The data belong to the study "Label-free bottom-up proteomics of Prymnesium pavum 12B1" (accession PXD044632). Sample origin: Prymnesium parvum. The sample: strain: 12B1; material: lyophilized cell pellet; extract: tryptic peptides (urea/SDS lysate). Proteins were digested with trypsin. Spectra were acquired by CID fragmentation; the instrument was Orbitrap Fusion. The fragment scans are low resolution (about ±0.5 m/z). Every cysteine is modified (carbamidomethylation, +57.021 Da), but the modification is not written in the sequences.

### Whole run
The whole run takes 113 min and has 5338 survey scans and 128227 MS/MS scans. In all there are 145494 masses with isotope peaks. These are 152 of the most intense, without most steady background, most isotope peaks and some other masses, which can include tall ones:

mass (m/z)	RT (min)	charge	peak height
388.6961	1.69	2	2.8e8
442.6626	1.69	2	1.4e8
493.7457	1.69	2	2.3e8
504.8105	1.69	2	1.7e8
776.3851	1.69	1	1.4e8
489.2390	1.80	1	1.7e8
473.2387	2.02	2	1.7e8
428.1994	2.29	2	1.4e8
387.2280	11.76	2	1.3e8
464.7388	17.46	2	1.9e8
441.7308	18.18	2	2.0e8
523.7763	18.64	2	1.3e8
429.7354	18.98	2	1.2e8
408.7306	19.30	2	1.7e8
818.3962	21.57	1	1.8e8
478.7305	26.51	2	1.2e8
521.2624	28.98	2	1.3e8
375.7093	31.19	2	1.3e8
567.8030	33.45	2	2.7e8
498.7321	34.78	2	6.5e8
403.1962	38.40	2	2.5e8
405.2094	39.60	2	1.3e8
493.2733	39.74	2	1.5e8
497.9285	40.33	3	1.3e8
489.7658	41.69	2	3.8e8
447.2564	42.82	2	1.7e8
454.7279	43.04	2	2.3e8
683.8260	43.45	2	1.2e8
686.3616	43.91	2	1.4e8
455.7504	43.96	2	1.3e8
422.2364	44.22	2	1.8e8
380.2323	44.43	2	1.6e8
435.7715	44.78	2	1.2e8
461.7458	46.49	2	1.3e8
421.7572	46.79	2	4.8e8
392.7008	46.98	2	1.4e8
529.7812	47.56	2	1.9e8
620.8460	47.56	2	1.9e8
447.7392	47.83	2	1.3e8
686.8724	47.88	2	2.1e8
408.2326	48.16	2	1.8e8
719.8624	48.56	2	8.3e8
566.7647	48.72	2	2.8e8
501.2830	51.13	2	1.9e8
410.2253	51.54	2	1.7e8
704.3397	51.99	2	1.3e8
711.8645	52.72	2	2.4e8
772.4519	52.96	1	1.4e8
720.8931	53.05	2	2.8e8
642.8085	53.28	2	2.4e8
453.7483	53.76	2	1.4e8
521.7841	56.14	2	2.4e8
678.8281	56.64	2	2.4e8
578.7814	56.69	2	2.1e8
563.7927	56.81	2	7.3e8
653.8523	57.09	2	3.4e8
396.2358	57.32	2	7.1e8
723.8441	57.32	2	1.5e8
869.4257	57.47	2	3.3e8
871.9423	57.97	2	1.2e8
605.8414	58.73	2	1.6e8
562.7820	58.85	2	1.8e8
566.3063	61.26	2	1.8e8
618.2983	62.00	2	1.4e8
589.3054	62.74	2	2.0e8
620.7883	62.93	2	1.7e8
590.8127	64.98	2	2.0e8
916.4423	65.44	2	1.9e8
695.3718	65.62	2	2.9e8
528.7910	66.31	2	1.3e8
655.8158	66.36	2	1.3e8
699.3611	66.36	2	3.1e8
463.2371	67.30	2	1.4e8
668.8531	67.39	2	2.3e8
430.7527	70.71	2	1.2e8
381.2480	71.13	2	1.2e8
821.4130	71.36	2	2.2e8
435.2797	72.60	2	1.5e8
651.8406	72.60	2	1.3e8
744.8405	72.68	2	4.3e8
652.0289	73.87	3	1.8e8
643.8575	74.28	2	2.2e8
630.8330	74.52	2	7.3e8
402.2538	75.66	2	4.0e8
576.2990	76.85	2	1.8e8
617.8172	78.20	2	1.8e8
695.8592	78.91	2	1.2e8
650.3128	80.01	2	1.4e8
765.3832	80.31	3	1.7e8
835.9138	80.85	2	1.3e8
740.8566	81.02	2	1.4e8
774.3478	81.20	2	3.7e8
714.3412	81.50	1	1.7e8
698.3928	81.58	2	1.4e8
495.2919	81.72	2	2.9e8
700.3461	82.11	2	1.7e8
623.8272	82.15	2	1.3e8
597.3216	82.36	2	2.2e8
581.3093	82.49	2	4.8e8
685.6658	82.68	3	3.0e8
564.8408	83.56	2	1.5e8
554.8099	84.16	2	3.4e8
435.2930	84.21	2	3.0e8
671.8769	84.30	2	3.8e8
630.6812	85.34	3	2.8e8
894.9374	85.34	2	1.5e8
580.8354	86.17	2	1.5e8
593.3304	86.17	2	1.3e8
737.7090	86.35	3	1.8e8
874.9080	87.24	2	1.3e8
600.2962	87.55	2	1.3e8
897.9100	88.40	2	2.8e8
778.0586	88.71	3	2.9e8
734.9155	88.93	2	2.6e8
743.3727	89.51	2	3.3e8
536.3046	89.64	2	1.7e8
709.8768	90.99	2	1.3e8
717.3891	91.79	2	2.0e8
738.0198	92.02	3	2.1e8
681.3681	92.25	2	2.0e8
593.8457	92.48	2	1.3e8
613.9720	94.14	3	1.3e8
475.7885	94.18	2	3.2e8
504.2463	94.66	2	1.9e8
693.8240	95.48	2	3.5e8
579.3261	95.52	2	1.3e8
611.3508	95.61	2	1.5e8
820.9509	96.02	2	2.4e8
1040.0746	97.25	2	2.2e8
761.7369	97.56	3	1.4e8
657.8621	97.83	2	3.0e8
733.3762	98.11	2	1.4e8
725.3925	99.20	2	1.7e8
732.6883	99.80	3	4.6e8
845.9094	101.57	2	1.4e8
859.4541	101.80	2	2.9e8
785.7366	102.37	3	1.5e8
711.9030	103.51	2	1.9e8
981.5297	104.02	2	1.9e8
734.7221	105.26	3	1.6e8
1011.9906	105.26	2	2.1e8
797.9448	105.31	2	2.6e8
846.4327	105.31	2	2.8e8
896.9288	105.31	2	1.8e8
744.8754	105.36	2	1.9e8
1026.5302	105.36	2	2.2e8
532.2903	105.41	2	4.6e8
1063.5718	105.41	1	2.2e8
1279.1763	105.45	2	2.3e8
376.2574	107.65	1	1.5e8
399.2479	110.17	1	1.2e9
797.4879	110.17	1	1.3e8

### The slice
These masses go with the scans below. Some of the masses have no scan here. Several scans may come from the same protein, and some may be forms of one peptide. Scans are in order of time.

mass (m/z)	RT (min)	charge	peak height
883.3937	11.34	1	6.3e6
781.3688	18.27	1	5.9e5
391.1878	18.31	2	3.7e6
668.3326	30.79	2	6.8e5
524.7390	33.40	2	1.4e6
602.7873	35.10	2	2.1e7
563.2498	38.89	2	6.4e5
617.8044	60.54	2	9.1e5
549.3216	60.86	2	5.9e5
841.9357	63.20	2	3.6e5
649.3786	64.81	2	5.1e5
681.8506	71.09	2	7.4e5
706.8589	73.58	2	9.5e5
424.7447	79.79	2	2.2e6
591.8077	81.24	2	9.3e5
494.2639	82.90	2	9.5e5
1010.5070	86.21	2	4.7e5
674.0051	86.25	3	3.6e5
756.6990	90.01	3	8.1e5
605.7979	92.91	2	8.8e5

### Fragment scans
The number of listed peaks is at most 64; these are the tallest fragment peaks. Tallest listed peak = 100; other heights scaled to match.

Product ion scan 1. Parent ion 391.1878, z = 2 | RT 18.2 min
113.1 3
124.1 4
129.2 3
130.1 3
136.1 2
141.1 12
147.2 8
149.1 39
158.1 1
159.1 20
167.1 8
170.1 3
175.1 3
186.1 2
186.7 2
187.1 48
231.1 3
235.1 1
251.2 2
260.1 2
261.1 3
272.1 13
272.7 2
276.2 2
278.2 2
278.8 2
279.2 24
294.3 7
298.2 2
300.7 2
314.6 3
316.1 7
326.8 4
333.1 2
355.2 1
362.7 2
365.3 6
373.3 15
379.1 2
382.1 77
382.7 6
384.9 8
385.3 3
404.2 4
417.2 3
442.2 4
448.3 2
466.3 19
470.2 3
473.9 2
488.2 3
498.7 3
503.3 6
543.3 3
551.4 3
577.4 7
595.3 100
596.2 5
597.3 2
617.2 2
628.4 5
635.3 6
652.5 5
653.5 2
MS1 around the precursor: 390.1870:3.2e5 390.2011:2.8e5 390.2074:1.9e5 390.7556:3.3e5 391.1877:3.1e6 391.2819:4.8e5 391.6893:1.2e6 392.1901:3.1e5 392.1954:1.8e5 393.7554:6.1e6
Sequence: GEETAFK
Confidence in the match: almost certain, 99%
Protein: Amine oxidase (AB1Y20_008853, A0AB34IUJ0)
Matched peaks: 147.2 (y1+), 294.3 (y2+), 365.3 (y3+), 466.3 (y4+), 595.3 (y5+), 362.7 (y6++), 187.1 (b2+), 316.1 (b3+), 417.2 (b4+), 488.2 (b5+), 635.3 (b6+), 129.2 (y1-H2O+), 577.4 (y5-H2O+), 470.2 (b5-H2O+), 617.2 (b6-H2O+), 159.1 (a2+), 382.1 (precursor-H2O++), 596.2 (y5+ isotope)

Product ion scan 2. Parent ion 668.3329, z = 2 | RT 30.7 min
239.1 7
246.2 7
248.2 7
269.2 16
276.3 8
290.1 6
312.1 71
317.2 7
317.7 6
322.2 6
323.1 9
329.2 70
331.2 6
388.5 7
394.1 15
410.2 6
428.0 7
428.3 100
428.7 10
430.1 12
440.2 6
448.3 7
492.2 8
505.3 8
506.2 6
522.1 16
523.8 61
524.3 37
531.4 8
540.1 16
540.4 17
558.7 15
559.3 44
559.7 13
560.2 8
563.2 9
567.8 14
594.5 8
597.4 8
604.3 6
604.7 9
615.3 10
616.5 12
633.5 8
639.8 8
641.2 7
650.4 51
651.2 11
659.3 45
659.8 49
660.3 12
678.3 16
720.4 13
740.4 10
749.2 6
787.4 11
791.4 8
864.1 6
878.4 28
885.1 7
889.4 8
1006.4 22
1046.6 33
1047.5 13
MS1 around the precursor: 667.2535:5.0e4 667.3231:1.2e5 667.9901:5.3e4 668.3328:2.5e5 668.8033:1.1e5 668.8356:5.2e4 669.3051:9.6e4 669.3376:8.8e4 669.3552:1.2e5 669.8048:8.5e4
Sequence: AFAPTQSQTSAAR
Confidence in the match: almost certain, 99%
Protein: PKZILLA-2 giant polyketide synthase (PKZILLA-2, A0AB34JL72)
Matched peaks: 246.2 (y2+), 317.2 (y3+), 505.3 (y5+), 633.5 (y6+), 720.4 (y7+), 1046.6 (y10+), 523.8 (y10++), 559.3 (y11++), 290.1 (b3+), 616.5 (b6+), 615.3 (y6-H2O+), 659.8 (precursor-H2O++), 1047.5 (y10+ isotope)

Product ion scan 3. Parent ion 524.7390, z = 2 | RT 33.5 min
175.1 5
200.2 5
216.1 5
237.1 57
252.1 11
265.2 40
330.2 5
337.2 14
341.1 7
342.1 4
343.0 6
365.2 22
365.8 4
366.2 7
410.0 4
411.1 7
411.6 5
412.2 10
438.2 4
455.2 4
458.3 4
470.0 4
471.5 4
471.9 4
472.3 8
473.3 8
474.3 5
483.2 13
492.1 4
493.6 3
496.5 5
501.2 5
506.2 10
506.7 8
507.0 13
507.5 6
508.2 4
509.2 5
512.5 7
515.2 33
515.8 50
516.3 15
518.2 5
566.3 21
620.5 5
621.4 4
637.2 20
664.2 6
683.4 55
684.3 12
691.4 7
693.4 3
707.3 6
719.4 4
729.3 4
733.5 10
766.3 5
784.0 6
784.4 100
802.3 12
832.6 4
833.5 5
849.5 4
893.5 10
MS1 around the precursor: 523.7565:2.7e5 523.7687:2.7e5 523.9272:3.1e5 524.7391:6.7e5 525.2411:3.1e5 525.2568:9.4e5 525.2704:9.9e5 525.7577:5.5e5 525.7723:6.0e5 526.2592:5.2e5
Sequence: TYFAGTTCK
Confidence in the match: more likely than not, 80%
Protein: PKZILLA-2 giant polyketide synthase (PKZILLA-2, A0AB34JL72), if the peptide is right
Matched peaks: 509.2 (y4+), 566.3 (y5+), 637.2 (y6+), 784.4 (y7+), 265.2 (b2+), 412.2 (b3+), 483.2 (b4+), 766.3 (y7-H2O+), 237.1 (a2+), 515.8 (precursor-H2O++)

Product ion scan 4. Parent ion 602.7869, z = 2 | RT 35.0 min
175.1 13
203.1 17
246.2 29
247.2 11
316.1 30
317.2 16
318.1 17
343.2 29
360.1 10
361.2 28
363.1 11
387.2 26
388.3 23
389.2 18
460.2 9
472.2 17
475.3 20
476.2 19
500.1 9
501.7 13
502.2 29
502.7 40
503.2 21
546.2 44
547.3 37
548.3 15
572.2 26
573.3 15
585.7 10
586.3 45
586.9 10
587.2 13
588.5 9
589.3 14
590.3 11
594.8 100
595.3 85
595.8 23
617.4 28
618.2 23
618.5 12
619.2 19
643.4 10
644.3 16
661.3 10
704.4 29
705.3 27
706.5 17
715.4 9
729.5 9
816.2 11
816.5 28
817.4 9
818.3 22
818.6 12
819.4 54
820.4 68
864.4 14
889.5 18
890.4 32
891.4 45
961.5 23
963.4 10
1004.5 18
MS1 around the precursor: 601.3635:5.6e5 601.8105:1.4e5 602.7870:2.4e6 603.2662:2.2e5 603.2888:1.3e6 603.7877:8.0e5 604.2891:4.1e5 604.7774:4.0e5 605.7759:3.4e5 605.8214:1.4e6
Sequence: MALANSAANDAR
Confidence in the match: almost certain, 99%
Protein: Amine oxidase (AB1Y20_008853, A0AB34IUJ0)
Matched peaks: 246.2 (y2+), 361.2 (y3+), 475.3 (y4+), 546.2 (y5+), 617.4 (y6+), 704.4 (y7+), 818.3 (y8+), 889.5 (y9+), 203.1 (b2+), 316.1 (b3+), 387.2 (b4+), 343.2 (y3-H2O+), 175.1 (a2+ or y1+)

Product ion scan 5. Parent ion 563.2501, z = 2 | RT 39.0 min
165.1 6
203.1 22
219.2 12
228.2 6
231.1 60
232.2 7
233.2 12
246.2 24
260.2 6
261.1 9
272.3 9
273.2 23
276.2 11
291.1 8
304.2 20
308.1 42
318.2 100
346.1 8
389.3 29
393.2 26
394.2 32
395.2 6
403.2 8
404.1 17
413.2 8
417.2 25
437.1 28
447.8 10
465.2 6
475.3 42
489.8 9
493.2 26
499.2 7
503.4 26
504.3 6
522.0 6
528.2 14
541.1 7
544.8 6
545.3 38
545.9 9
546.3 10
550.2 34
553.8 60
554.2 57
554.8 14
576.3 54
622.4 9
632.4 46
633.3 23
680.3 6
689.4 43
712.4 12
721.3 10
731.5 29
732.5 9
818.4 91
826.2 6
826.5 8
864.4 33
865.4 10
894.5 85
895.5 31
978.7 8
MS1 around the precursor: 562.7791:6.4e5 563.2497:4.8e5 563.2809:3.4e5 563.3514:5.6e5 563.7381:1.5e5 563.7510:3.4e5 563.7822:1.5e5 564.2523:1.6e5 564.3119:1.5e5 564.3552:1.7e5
Sequence: FCELTGNER
Confidence in the match: almost certain, 99%
Protein: PKZILLA-2 giant polyketide synthase (PKZILLA-2, A0AB34JL72)
Matched peaks: 304.2 (y2+), 475.3 (y4+), 576.3 (y5+), 689.4 (y6+), 818.4 (y7+), 489.8 (y8++), 308.1 (b2+), 437.1 (b3+), 550.2 (b4+), 291.1 (b2-NH3+), 680.3 (a6+), 553.8 (precursor-H2O++)

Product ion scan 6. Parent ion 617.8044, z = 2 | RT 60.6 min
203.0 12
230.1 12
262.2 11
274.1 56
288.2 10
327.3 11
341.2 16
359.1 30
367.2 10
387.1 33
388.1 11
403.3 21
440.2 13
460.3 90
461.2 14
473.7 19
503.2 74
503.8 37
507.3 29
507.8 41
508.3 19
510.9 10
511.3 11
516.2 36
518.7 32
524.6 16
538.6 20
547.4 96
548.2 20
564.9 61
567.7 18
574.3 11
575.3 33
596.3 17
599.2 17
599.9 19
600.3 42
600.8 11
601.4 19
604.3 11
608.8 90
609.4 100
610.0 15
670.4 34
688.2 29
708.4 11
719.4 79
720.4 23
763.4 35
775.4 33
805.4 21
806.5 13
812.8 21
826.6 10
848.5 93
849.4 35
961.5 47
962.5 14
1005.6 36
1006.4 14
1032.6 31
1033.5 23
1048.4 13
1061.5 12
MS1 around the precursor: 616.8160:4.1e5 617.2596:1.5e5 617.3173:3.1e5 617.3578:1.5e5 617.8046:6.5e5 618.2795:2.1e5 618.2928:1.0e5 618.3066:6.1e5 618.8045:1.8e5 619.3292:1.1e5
Sequence: MAALETASGLDR
Confidence in the match: almost certain, 99%
Protein: PKZILLA-2 giant polyketide synthase (PKZILLA-2, A0AB34JL72)
Matched peaks: 403.3 (y3+), 460.3 (y4+), 547.4 (y5+), 719.4 (y7+), 848.5 (y8+), 961.5 (y9+), 1032.6 (y10+), 203.0 (b2+), 274.1 (b3+), 387.1 (b4+), 516.2 (b5+), 688.2 (b7+), 775.4 (b8+), 599.2 (b6-H2O+), 608.8 (precursor-H2O++), 388.1 (b4+ isotope), 461.2 (y4+ isotope), 548.2 (y5+ isotope), 720.4 (y7+ isotope), 849.4 (y8+ isotope), 962.5 (y9+ isotope), 1033.5 (y10+ isotope)

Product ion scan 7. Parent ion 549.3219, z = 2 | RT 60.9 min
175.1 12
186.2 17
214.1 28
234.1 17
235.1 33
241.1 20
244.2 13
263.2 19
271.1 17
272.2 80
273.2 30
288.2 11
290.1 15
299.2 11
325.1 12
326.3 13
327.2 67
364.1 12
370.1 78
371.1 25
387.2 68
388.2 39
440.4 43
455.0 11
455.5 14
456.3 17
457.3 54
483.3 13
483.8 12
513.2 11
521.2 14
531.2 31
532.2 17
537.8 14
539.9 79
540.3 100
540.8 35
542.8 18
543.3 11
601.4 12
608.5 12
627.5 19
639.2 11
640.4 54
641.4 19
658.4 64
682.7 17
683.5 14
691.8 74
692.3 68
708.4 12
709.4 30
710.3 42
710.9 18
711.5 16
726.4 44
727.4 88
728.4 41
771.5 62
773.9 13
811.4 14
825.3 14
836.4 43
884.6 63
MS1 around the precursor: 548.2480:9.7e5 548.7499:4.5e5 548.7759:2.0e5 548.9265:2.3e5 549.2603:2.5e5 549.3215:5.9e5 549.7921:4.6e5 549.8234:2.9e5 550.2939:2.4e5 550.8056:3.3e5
Sequence: NVLIGNAQLR
Confidence in the match: almost certain, 99%
Protein: PKZILLA-2 giant polyketide synthase (PKZILLA-2, A0AB34JL72)
Matched peaks: 175.1 (y1+), 288.2 (y2+), 601.4 (y5+), 658.4 (y6+), 771.5 (y7+), 884.6 (y8+), 214.1 (b2+), 327.2 (b3+), 440.4 (b4+), 186.2 (a2+), 299.2 (a3+), 540.3 (precursor-H2O++)

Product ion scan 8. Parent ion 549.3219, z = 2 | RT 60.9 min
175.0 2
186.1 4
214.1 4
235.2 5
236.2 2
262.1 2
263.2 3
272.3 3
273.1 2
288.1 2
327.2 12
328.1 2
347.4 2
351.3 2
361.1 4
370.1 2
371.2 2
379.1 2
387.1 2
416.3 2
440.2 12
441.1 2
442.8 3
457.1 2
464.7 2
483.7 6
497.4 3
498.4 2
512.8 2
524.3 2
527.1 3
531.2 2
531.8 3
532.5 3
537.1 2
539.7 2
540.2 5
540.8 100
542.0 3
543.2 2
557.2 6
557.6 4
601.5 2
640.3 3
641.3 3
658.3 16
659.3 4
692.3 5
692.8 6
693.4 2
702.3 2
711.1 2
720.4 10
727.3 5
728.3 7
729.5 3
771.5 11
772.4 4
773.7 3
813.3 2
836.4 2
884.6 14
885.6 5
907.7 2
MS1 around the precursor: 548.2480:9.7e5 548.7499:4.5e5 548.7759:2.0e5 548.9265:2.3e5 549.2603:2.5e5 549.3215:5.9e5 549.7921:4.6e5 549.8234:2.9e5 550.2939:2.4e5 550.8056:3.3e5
The same precursor as scan 7 and at about the same time. Shared peaks include scan 7's b2+, b3+, b4+, y2+, y6+, y7+ and y8+.
Sequence: NVLIGNAQLR
Confidence in the match: almost certain, 99%
Protein: PKZILLA-2 giant polyketide synthase (PKZILLA-2, A0AB34JL72)
Matched peaks: 288.1 (y2+), 416.3 (y3+), 658.3 (y6+), 771.5 (y7+), 884.6 (y8+), 214.1 (b2+), 327.2 (b3+), 440.2 (b4+), 497.4 (b5+), 641.3 (y6-NH3+), 186.1 (a2+), 441.1 (b4+ isotope), 659.3 (y6+ isotope), 772.4 (y7+ isotope), 885.6 (y8+ isotope)

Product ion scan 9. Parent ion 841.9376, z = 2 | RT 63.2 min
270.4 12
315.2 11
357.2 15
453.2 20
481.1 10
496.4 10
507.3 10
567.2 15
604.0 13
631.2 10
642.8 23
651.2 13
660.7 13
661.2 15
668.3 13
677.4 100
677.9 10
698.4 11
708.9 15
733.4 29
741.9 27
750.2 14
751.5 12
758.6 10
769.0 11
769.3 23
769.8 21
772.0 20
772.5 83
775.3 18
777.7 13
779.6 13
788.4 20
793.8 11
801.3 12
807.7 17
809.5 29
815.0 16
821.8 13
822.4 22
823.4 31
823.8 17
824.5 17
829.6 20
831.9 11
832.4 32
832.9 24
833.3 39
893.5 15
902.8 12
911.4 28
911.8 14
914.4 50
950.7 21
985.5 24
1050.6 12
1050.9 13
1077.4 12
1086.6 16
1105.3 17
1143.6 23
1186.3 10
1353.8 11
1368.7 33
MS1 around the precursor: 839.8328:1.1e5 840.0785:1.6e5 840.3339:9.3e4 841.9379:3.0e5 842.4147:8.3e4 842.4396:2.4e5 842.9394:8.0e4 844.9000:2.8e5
Sequence: LSEPIGTAAAPTQMPAK
Confidence in the match: almost certain, 99%
Protein: C-type lectin domain-containing protein (AB1Y20_011435, A0AB34IPJ6)
Matched peaks: 315.2 (y3+), 772.5 (y7+), 914.4 (y9+), 985.5 (y10+), 1086.6 (y11+), 1143.6 (y12+), 1353.8 (y14+), 677.4 (y14++), 741.9 (y15++), 698.4 (b7+), 769.3 (b8+), 911.4 (b10+), 1368.7 (b14+), 822.4 (b9-H2O+), 893.5 (b10-H2O+), 833.3 (precursor-H2O++)

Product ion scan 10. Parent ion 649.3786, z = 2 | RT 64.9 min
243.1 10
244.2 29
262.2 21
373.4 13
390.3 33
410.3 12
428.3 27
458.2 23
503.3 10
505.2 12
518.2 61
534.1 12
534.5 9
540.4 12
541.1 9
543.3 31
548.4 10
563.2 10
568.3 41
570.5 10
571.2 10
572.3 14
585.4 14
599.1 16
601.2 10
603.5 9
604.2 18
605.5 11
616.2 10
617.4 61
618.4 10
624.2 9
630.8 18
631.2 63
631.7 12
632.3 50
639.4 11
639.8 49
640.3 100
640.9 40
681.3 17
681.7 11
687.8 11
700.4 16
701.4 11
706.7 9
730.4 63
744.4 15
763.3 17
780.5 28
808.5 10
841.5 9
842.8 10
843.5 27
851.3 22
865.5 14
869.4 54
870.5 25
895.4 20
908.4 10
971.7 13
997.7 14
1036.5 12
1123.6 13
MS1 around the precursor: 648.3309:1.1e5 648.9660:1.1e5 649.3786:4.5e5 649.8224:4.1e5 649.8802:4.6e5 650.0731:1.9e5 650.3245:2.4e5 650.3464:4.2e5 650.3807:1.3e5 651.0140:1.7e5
Sequence: VLNQLLVQQSR
Confidence in the match: almost certain, 99%
Protein: PKZILLA-2 giant polyketide synthase (PKZILLA-2, A0AB34JL72)
Matched peaks: 262.2 (y2+), 390.3 (y3+), 518.2 (y4+), 617.4 (y5+), 730.4 (y6+), 843.5 (y7+), 971.7 (y8+), 543.3 (y9++), 568.3 (b5+), 681.3 (b6+), 780.5 (b7+), 1036.5 (b9+), 1123.6 (b10+), 244.2 (y2-H2O+), 540.4 (a5+), 640.3 (precursor-H2O++), 618.4 (y5+ isotope)

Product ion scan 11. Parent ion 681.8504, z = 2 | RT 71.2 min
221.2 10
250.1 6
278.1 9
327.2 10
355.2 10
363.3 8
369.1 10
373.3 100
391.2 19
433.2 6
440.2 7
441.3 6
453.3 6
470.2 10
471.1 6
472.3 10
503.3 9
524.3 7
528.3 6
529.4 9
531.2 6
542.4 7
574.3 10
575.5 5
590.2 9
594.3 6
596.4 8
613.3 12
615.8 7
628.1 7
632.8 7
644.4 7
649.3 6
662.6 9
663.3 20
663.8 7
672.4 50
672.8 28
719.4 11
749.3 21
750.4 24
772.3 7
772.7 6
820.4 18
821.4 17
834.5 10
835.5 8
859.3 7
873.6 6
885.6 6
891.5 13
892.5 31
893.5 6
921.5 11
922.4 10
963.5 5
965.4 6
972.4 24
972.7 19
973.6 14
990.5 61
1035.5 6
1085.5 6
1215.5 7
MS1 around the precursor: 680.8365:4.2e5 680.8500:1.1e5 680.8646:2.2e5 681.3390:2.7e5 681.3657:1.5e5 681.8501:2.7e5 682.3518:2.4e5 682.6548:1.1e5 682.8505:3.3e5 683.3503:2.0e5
Sequence: NYISLQDGVPTR
Confidence in the match: almost certain, 99%
Protein: C-type lectin domain-containing protein (AB1Y20_011435, A0AB34IPJ6)
Matched peaks: 373.3 (y3+), 472.3 (y4+), 529.4 (y5+), 644.4 (y6+), 772.3 (y7+), 885.6 (y8+), 972.7 (y9+), 1085.5 (y10+), 278.1 (b2+), 391.2 (b3+), 719.4 (b6+), 834.5 (b7+), 891.5 (b8+), 990.5 (b9+), 355.2 (y3-H2O+), 574.3 (b5-NH3+), 873.6 (b8-H2O+), 250.1 (a2+), 363.3 (a3+), 672.4 (precursor-H2O++), 973.6 (y9+ isotope)

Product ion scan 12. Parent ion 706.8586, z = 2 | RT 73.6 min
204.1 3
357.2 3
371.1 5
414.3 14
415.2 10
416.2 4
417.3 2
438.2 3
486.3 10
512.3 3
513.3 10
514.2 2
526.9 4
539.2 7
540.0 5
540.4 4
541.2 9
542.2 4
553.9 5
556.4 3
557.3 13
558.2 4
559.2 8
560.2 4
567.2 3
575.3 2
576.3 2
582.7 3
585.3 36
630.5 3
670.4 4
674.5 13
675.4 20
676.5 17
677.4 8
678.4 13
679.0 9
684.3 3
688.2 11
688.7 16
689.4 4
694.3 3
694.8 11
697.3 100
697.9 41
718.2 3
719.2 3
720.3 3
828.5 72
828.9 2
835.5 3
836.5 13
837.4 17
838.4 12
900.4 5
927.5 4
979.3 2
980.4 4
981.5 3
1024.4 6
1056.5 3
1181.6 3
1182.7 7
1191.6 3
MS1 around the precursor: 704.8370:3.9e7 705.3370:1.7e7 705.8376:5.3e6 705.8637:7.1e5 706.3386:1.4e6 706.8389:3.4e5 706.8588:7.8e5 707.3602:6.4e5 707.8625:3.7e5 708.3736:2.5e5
Sequence: AAVDEVPMSPLQR
Confidence in the match: highly likely, 90%
Protein: PKZILLA-2 giant polyketide synthase (PKZILLA-2, A0AB34JL72)
Matched peaks: 513.3 (y4+), 828.5 (y7+), 927.5 (y8+), 1056.5 (y9+), 357.2 (b4+), 486.3 (b5+), 585.3 (b6+), 900.4 (b9+), 567.2 (b6-H2O+), 557.3 (a6+), 697.9 (precursor-H2O++), 514.2 (y4+ isotope)

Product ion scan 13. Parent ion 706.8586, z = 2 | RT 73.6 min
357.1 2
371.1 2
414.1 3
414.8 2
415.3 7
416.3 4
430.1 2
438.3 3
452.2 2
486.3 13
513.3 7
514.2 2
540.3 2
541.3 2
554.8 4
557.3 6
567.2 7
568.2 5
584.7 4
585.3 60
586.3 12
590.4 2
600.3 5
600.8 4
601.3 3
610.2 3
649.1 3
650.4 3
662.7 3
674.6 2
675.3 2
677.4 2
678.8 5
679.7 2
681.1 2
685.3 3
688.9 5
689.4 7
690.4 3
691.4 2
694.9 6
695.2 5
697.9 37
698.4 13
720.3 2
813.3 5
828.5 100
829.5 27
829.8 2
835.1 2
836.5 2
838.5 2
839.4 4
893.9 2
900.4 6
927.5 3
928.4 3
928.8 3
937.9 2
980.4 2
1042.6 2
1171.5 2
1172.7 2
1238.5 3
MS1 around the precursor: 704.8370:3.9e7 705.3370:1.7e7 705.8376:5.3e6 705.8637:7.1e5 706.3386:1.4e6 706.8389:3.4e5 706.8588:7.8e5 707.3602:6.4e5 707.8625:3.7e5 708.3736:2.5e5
Same precursor as scan 12 and at about the same time. Recurring here: scan 12's b4+, b5+, b6+, b9+, y4+, y7+ and y8+.
Sequence: AAVDEVPMSPLQR
Confidence in the match: almost certain, 99%
Protein: PKZILLA-2 giant polyketide synthase (PKZILLA-2, A0AB34JL72)
Matched peaks: 416.3 (y3+), 513.3 (y4+), 600.3 (y5+), 828.5 (y7+), 414.8 (y7++), 927.5 (y8+), 357.1 (b4+), 486.3 (b5+), 585.3 (b6+), 813.3 (b8+), 900.4 (b9+), 567.2 (b6-H2O+), 697.9 (precursor-H2O++), 514.2 (y4+ isotope), 829.5 (y7+ isotope)

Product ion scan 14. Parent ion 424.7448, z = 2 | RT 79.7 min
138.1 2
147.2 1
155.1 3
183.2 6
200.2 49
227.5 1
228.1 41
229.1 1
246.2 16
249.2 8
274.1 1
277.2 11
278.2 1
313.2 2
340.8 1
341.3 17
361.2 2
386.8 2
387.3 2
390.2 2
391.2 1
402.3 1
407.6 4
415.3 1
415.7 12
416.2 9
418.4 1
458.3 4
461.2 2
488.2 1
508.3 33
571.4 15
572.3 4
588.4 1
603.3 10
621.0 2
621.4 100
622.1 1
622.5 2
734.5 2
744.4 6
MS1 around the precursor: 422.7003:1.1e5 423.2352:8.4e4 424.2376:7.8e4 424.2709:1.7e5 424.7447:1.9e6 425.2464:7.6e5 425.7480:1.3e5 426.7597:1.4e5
Sequence: NLLFDVK
Confidence in the match: almost certain, 99%
Protein: Ketoreductase domain-containing protein (AB1Y20_002393, A0AB34JBM1)
Matched peaks: 246.2 (y2+), 361.2 (y3+), 508.3 (y4+), 621.4 (y5+), 228.1 (b2+), 341.3 (b3+), 603.3 (b5+), 200.2 (a2+), 313.2 (a3+), 415.7 (precursor-H2O++)

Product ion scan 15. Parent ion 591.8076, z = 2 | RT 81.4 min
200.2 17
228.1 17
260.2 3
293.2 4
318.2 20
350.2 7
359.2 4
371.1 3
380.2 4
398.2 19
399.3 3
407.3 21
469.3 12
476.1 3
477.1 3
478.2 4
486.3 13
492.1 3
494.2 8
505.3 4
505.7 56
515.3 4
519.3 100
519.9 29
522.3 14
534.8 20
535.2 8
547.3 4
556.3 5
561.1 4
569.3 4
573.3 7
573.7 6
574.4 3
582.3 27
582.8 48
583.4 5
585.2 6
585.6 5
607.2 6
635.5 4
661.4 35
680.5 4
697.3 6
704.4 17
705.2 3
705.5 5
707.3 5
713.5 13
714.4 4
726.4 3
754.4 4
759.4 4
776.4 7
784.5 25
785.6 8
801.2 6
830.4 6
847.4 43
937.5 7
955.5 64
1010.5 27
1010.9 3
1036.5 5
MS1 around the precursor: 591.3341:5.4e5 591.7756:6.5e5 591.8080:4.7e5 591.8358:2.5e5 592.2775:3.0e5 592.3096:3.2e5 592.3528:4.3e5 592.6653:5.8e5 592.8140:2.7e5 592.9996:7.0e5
Sequence: NISNFSLPYK
Confidence in the match: almost certain, 99%
Protein: PKZILLA-2 giant polyketide synthase (PKZILLA-2, A0AB34JL72)
Matched peaks: 407.3 (y3+), 607.2 (y5+), 754.4 (y6+), 955.5 (y8+), 534.8 (y9++), 228.1 (b2+), 776.4 (b7+), 1036.5 (b9+), 293.2 (y2-NH3+), 937.5 (y8-H2O+), 469.3 (y8-H2O++), 759.4 (b7-NH3+), 200.2 (a2+), 582.8 (precursor-H2O++)

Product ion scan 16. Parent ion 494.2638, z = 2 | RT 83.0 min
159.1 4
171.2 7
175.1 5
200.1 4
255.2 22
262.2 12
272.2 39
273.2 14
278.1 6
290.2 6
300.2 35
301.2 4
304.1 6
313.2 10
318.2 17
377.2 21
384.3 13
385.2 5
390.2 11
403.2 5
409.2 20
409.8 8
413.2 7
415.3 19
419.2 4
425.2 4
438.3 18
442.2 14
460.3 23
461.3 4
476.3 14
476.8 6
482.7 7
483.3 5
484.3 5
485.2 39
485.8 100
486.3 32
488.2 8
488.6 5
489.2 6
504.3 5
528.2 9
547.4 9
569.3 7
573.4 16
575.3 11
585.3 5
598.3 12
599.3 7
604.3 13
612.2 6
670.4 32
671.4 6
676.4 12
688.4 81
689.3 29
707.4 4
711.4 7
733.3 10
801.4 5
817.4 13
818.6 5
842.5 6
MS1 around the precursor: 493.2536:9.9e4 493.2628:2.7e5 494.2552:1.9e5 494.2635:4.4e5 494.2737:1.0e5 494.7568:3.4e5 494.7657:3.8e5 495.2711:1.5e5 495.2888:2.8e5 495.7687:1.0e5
Sequence: WLDLGVER
Confidence in the match: almost certain, 99%
Protein: PKZILLA-2 giant polyketide synthase (PKZILLA-2, A0AB34JL72)
Matched peaks: 175.1 (y1+), 304.1 (y2+), 403.2 (y3+), 460.3 (y4+), 573.4 (y5+), 688.4 (y6+), 801.4 (y7+), 300.2 (b2+), 415.3 (b3+), 528.2 (b4+), 585.3 (b5+), 442.2 (y4-H2O+), 272.2 (a2+), 485.2 (precursor-H2O++), 461.3 (y4+ isotope), 689.3 (y6+ isotope)

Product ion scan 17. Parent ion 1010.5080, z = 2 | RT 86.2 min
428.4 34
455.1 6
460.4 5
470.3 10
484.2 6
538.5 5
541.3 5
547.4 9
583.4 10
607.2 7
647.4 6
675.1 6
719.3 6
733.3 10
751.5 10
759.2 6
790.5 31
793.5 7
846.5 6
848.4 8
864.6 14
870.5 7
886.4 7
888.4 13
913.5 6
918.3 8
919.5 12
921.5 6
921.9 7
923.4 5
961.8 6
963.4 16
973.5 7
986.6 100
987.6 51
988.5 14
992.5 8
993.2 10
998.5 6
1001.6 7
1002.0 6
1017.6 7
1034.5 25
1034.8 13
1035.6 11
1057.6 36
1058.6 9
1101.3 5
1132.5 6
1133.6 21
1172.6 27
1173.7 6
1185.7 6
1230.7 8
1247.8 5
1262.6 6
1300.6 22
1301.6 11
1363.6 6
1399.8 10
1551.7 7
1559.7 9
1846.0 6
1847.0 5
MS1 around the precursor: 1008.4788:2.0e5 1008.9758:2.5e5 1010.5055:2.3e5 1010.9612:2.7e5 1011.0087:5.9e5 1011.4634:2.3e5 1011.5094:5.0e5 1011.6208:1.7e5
Sequence: IALYCVQDAPVGGESTLAR
Confidence in the match: almost certain, 99%
Protein: TauD/TfdA-like domain-containing protein (AB1Y20_007650, A0AB34IYC8)
Matched peaks: 460.4 (y4+), 547.4 (y5+), 733.3 (y7+), 790.5 (y8+), 986.6 (y10+), 1057.6 (y11+), 1172.6 (y12+), 1300.6 (y13+), 1399.8 (y14+), 1559.7 (y15+), 848.4 (b7+), 963.4 (b8+), 1034.5 (b9+), 1230.7 (b11+), 1846.0 (b18+), 1017.6 (b9-NH3+), 1001.6 (precursor-H2O++), 987.6 (y10+ isotope), 1058.6 (y11+ isotope), 1173.7 (y12+ isotope), 1301.6 (y13+ isotope), 1847.0 (b18+ isotope)

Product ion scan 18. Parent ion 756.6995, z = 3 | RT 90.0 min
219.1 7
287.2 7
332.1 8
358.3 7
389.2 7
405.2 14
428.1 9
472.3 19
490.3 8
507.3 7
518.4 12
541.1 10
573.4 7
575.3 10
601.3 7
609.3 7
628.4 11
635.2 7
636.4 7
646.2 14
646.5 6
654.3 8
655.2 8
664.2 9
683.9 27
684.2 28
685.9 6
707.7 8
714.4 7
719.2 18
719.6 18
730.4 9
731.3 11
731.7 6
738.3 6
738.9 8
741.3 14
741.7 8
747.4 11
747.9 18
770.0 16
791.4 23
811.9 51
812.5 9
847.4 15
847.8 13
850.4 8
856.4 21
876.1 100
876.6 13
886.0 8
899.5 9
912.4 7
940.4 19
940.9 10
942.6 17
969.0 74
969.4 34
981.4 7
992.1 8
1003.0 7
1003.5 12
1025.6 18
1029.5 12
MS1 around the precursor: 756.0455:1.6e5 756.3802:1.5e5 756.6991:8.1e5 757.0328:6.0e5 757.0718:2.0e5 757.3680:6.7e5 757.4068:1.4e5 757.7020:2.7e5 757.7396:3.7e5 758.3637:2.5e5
Sequence: FAIGEGALPSNELLHPDAECK
Confidence in the match: almost certain, 99%
Protein: C-type lectin domain-containing protein (AB1Y20_011435, A0AB34IPJ6)
Matched peaks: 507.3 (y4+), 719.2 (y6+), 969.4 (y8+), 811.9 (y14++), 847.4 (y15++), 876.1 (y16++), 940.4 (y17++), 969.0 (y18++), 1025.6 (y19++), 684.2 (y19+++), 219.1 (b2+), 332.1 (b3+), 389.2 (b4+), 518.4 (b5+), 575.3 (b6+), 646.2 (b7+), 472.3 (b10++), 981.4 (b19++), 628.4 (b7-H2O+), 741.3 (b8-H2O+), 731.3 (a8+), 856.4 (y7+ or b9+)

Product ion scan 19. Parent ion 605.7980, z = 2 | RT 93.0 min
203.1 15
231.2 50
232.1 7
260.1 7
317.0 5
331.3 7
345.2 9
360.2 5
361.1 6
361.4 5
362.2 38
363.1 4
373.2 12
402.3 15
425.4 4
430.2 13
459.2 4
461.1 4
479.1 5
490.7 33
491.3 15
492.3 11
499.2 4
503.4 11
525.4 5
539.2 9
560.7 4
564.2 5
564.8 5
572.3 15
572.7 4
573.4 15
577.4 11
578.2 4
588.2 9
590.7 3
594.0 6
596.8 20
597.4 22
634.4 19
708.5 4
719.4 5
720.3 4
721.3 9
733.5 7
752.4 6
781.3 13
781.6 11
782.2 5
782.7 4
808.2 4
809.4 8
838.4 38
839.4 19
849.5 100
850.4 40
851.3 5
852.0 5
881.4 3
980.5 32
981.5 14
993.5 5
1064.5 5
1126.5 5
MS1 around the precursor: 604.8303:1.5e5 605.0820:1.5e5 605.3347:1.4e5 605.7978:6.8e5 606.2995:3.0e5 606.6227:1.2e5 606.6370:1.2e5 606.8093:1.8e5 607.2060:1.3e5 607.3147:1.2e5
Sequence: TEMPFIMSVR
Confidence in the match: almost certain, 99%
Protein: PKZILLA-2 giant polyketide synthase (PKZILLA-2, A0AB34JL72)
Matched peaks: 492.3 (y4+), 752.4 (y6+), 849.5 (y7+), 425.4 (y7++), 980.5 (y8+), 490.7 (y8++), 231.2 (b2+), 362.2 (b3+), 459.2 (b4+), 719.4 (b6+), 345.2 (b3-NH3+), 203.1 (a2+), 596.8 (precursor-H2O++), 363.1 (b3+ isotope), 981.5 (y8+ isotope)

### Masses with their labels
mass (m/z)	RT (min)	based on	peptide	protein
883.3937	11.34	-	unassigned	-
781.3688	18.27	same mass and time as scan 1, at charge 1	GEETAFK	Amine oxidase (A0AB34IUJ0)
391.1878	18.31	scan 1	GEETAFK	Amine oxidase (A0AB34IUJ0)
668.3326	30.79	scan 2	AFAPTQSQTSAAR	PKZILLA-2
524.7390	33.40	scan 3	TYFAGTTCK (uncertain)	PKZILLA-2, if the peptide is right
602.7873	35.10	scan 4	MALANSAANDAR	Amine oxidase (A0AB34IUJ0)
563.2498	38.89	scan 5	FCELTGNER	PKZILLA-2
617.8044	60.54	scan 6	MAALETASGLDR	PKZILLA-2
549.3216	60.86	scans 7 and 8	NVLIGNAQLR	PKZILLA-2
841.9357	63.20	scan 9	LSEPIGTAAAPTQMPAK	C-type lectin domain-containing protein (A0AB34IPJ6)
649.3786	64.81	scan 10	VLNQLLVQQSR	PKZILLA-2
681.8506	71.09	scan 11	NYISLQDGVPTR	C-type lectin domain-containing protein (A0AB34IPJ6)
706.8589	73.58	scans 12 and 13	AAVDEVPMSPLQR	PKZILLA-2
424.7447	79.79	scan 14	NLLFDVK	Ketoreductase domain-containing protein (A0AB34JBM1)
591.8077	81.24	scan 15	NISNFSLPYK	PKZILLA-2
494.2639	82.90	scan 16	WLDLGVER	PKZILLA-2
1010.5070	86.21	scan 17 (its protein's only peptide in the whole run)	IALYCVQDAPVGGESTLAR	TauD/TfdA-like domain-containing protein (A0AB34IYC8) (rests on one peptide)
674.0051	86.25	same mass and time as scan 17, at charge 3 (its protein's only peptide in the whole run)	IALYCVQDAPVGGESTLAR	TauD/TfdA-like domain-containing protein (A0AB34IYC8) (rests on one peptide)
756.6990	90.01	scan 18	FAIGEGALPSNELLHPDAECK	C-type lectin domain-containing protein (A0AB34IPJ6)
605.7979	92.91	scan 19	TEMPFIMSVR	PKZILLA-2

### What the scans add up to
- Scans 1 and 4: 2 peptides of Amine oxidase (AB1Y20_008853, A0AB34IUJ0). These scans cover residues 37-43 and 421-432 of its 658 residues.
- Scans 2, 5, 6, 7, 8, 10, 12, 13, 15, 16 and 19: 9 peptides of PKZILLA-2 giant polyketide synthase (PKZILLA-2, A0AB34JL72). These scans cover residues 2231-2242, 3505-3517, 4089-4099, 6598-6605, 16669-16681, 18851-18860, 18932-18940, 19772-19781 and 22401-22410 of its 30685 residues. Scan 3 may belong here too.
- Scans 9, 11 and 18: 3 peptides of C-type lectin domain-containing protein (AB1Y20_011435, A0AB34IPJ6). These scans cover residues 697-713, 1772-1792 and 2765-2776 of its 4167 residues.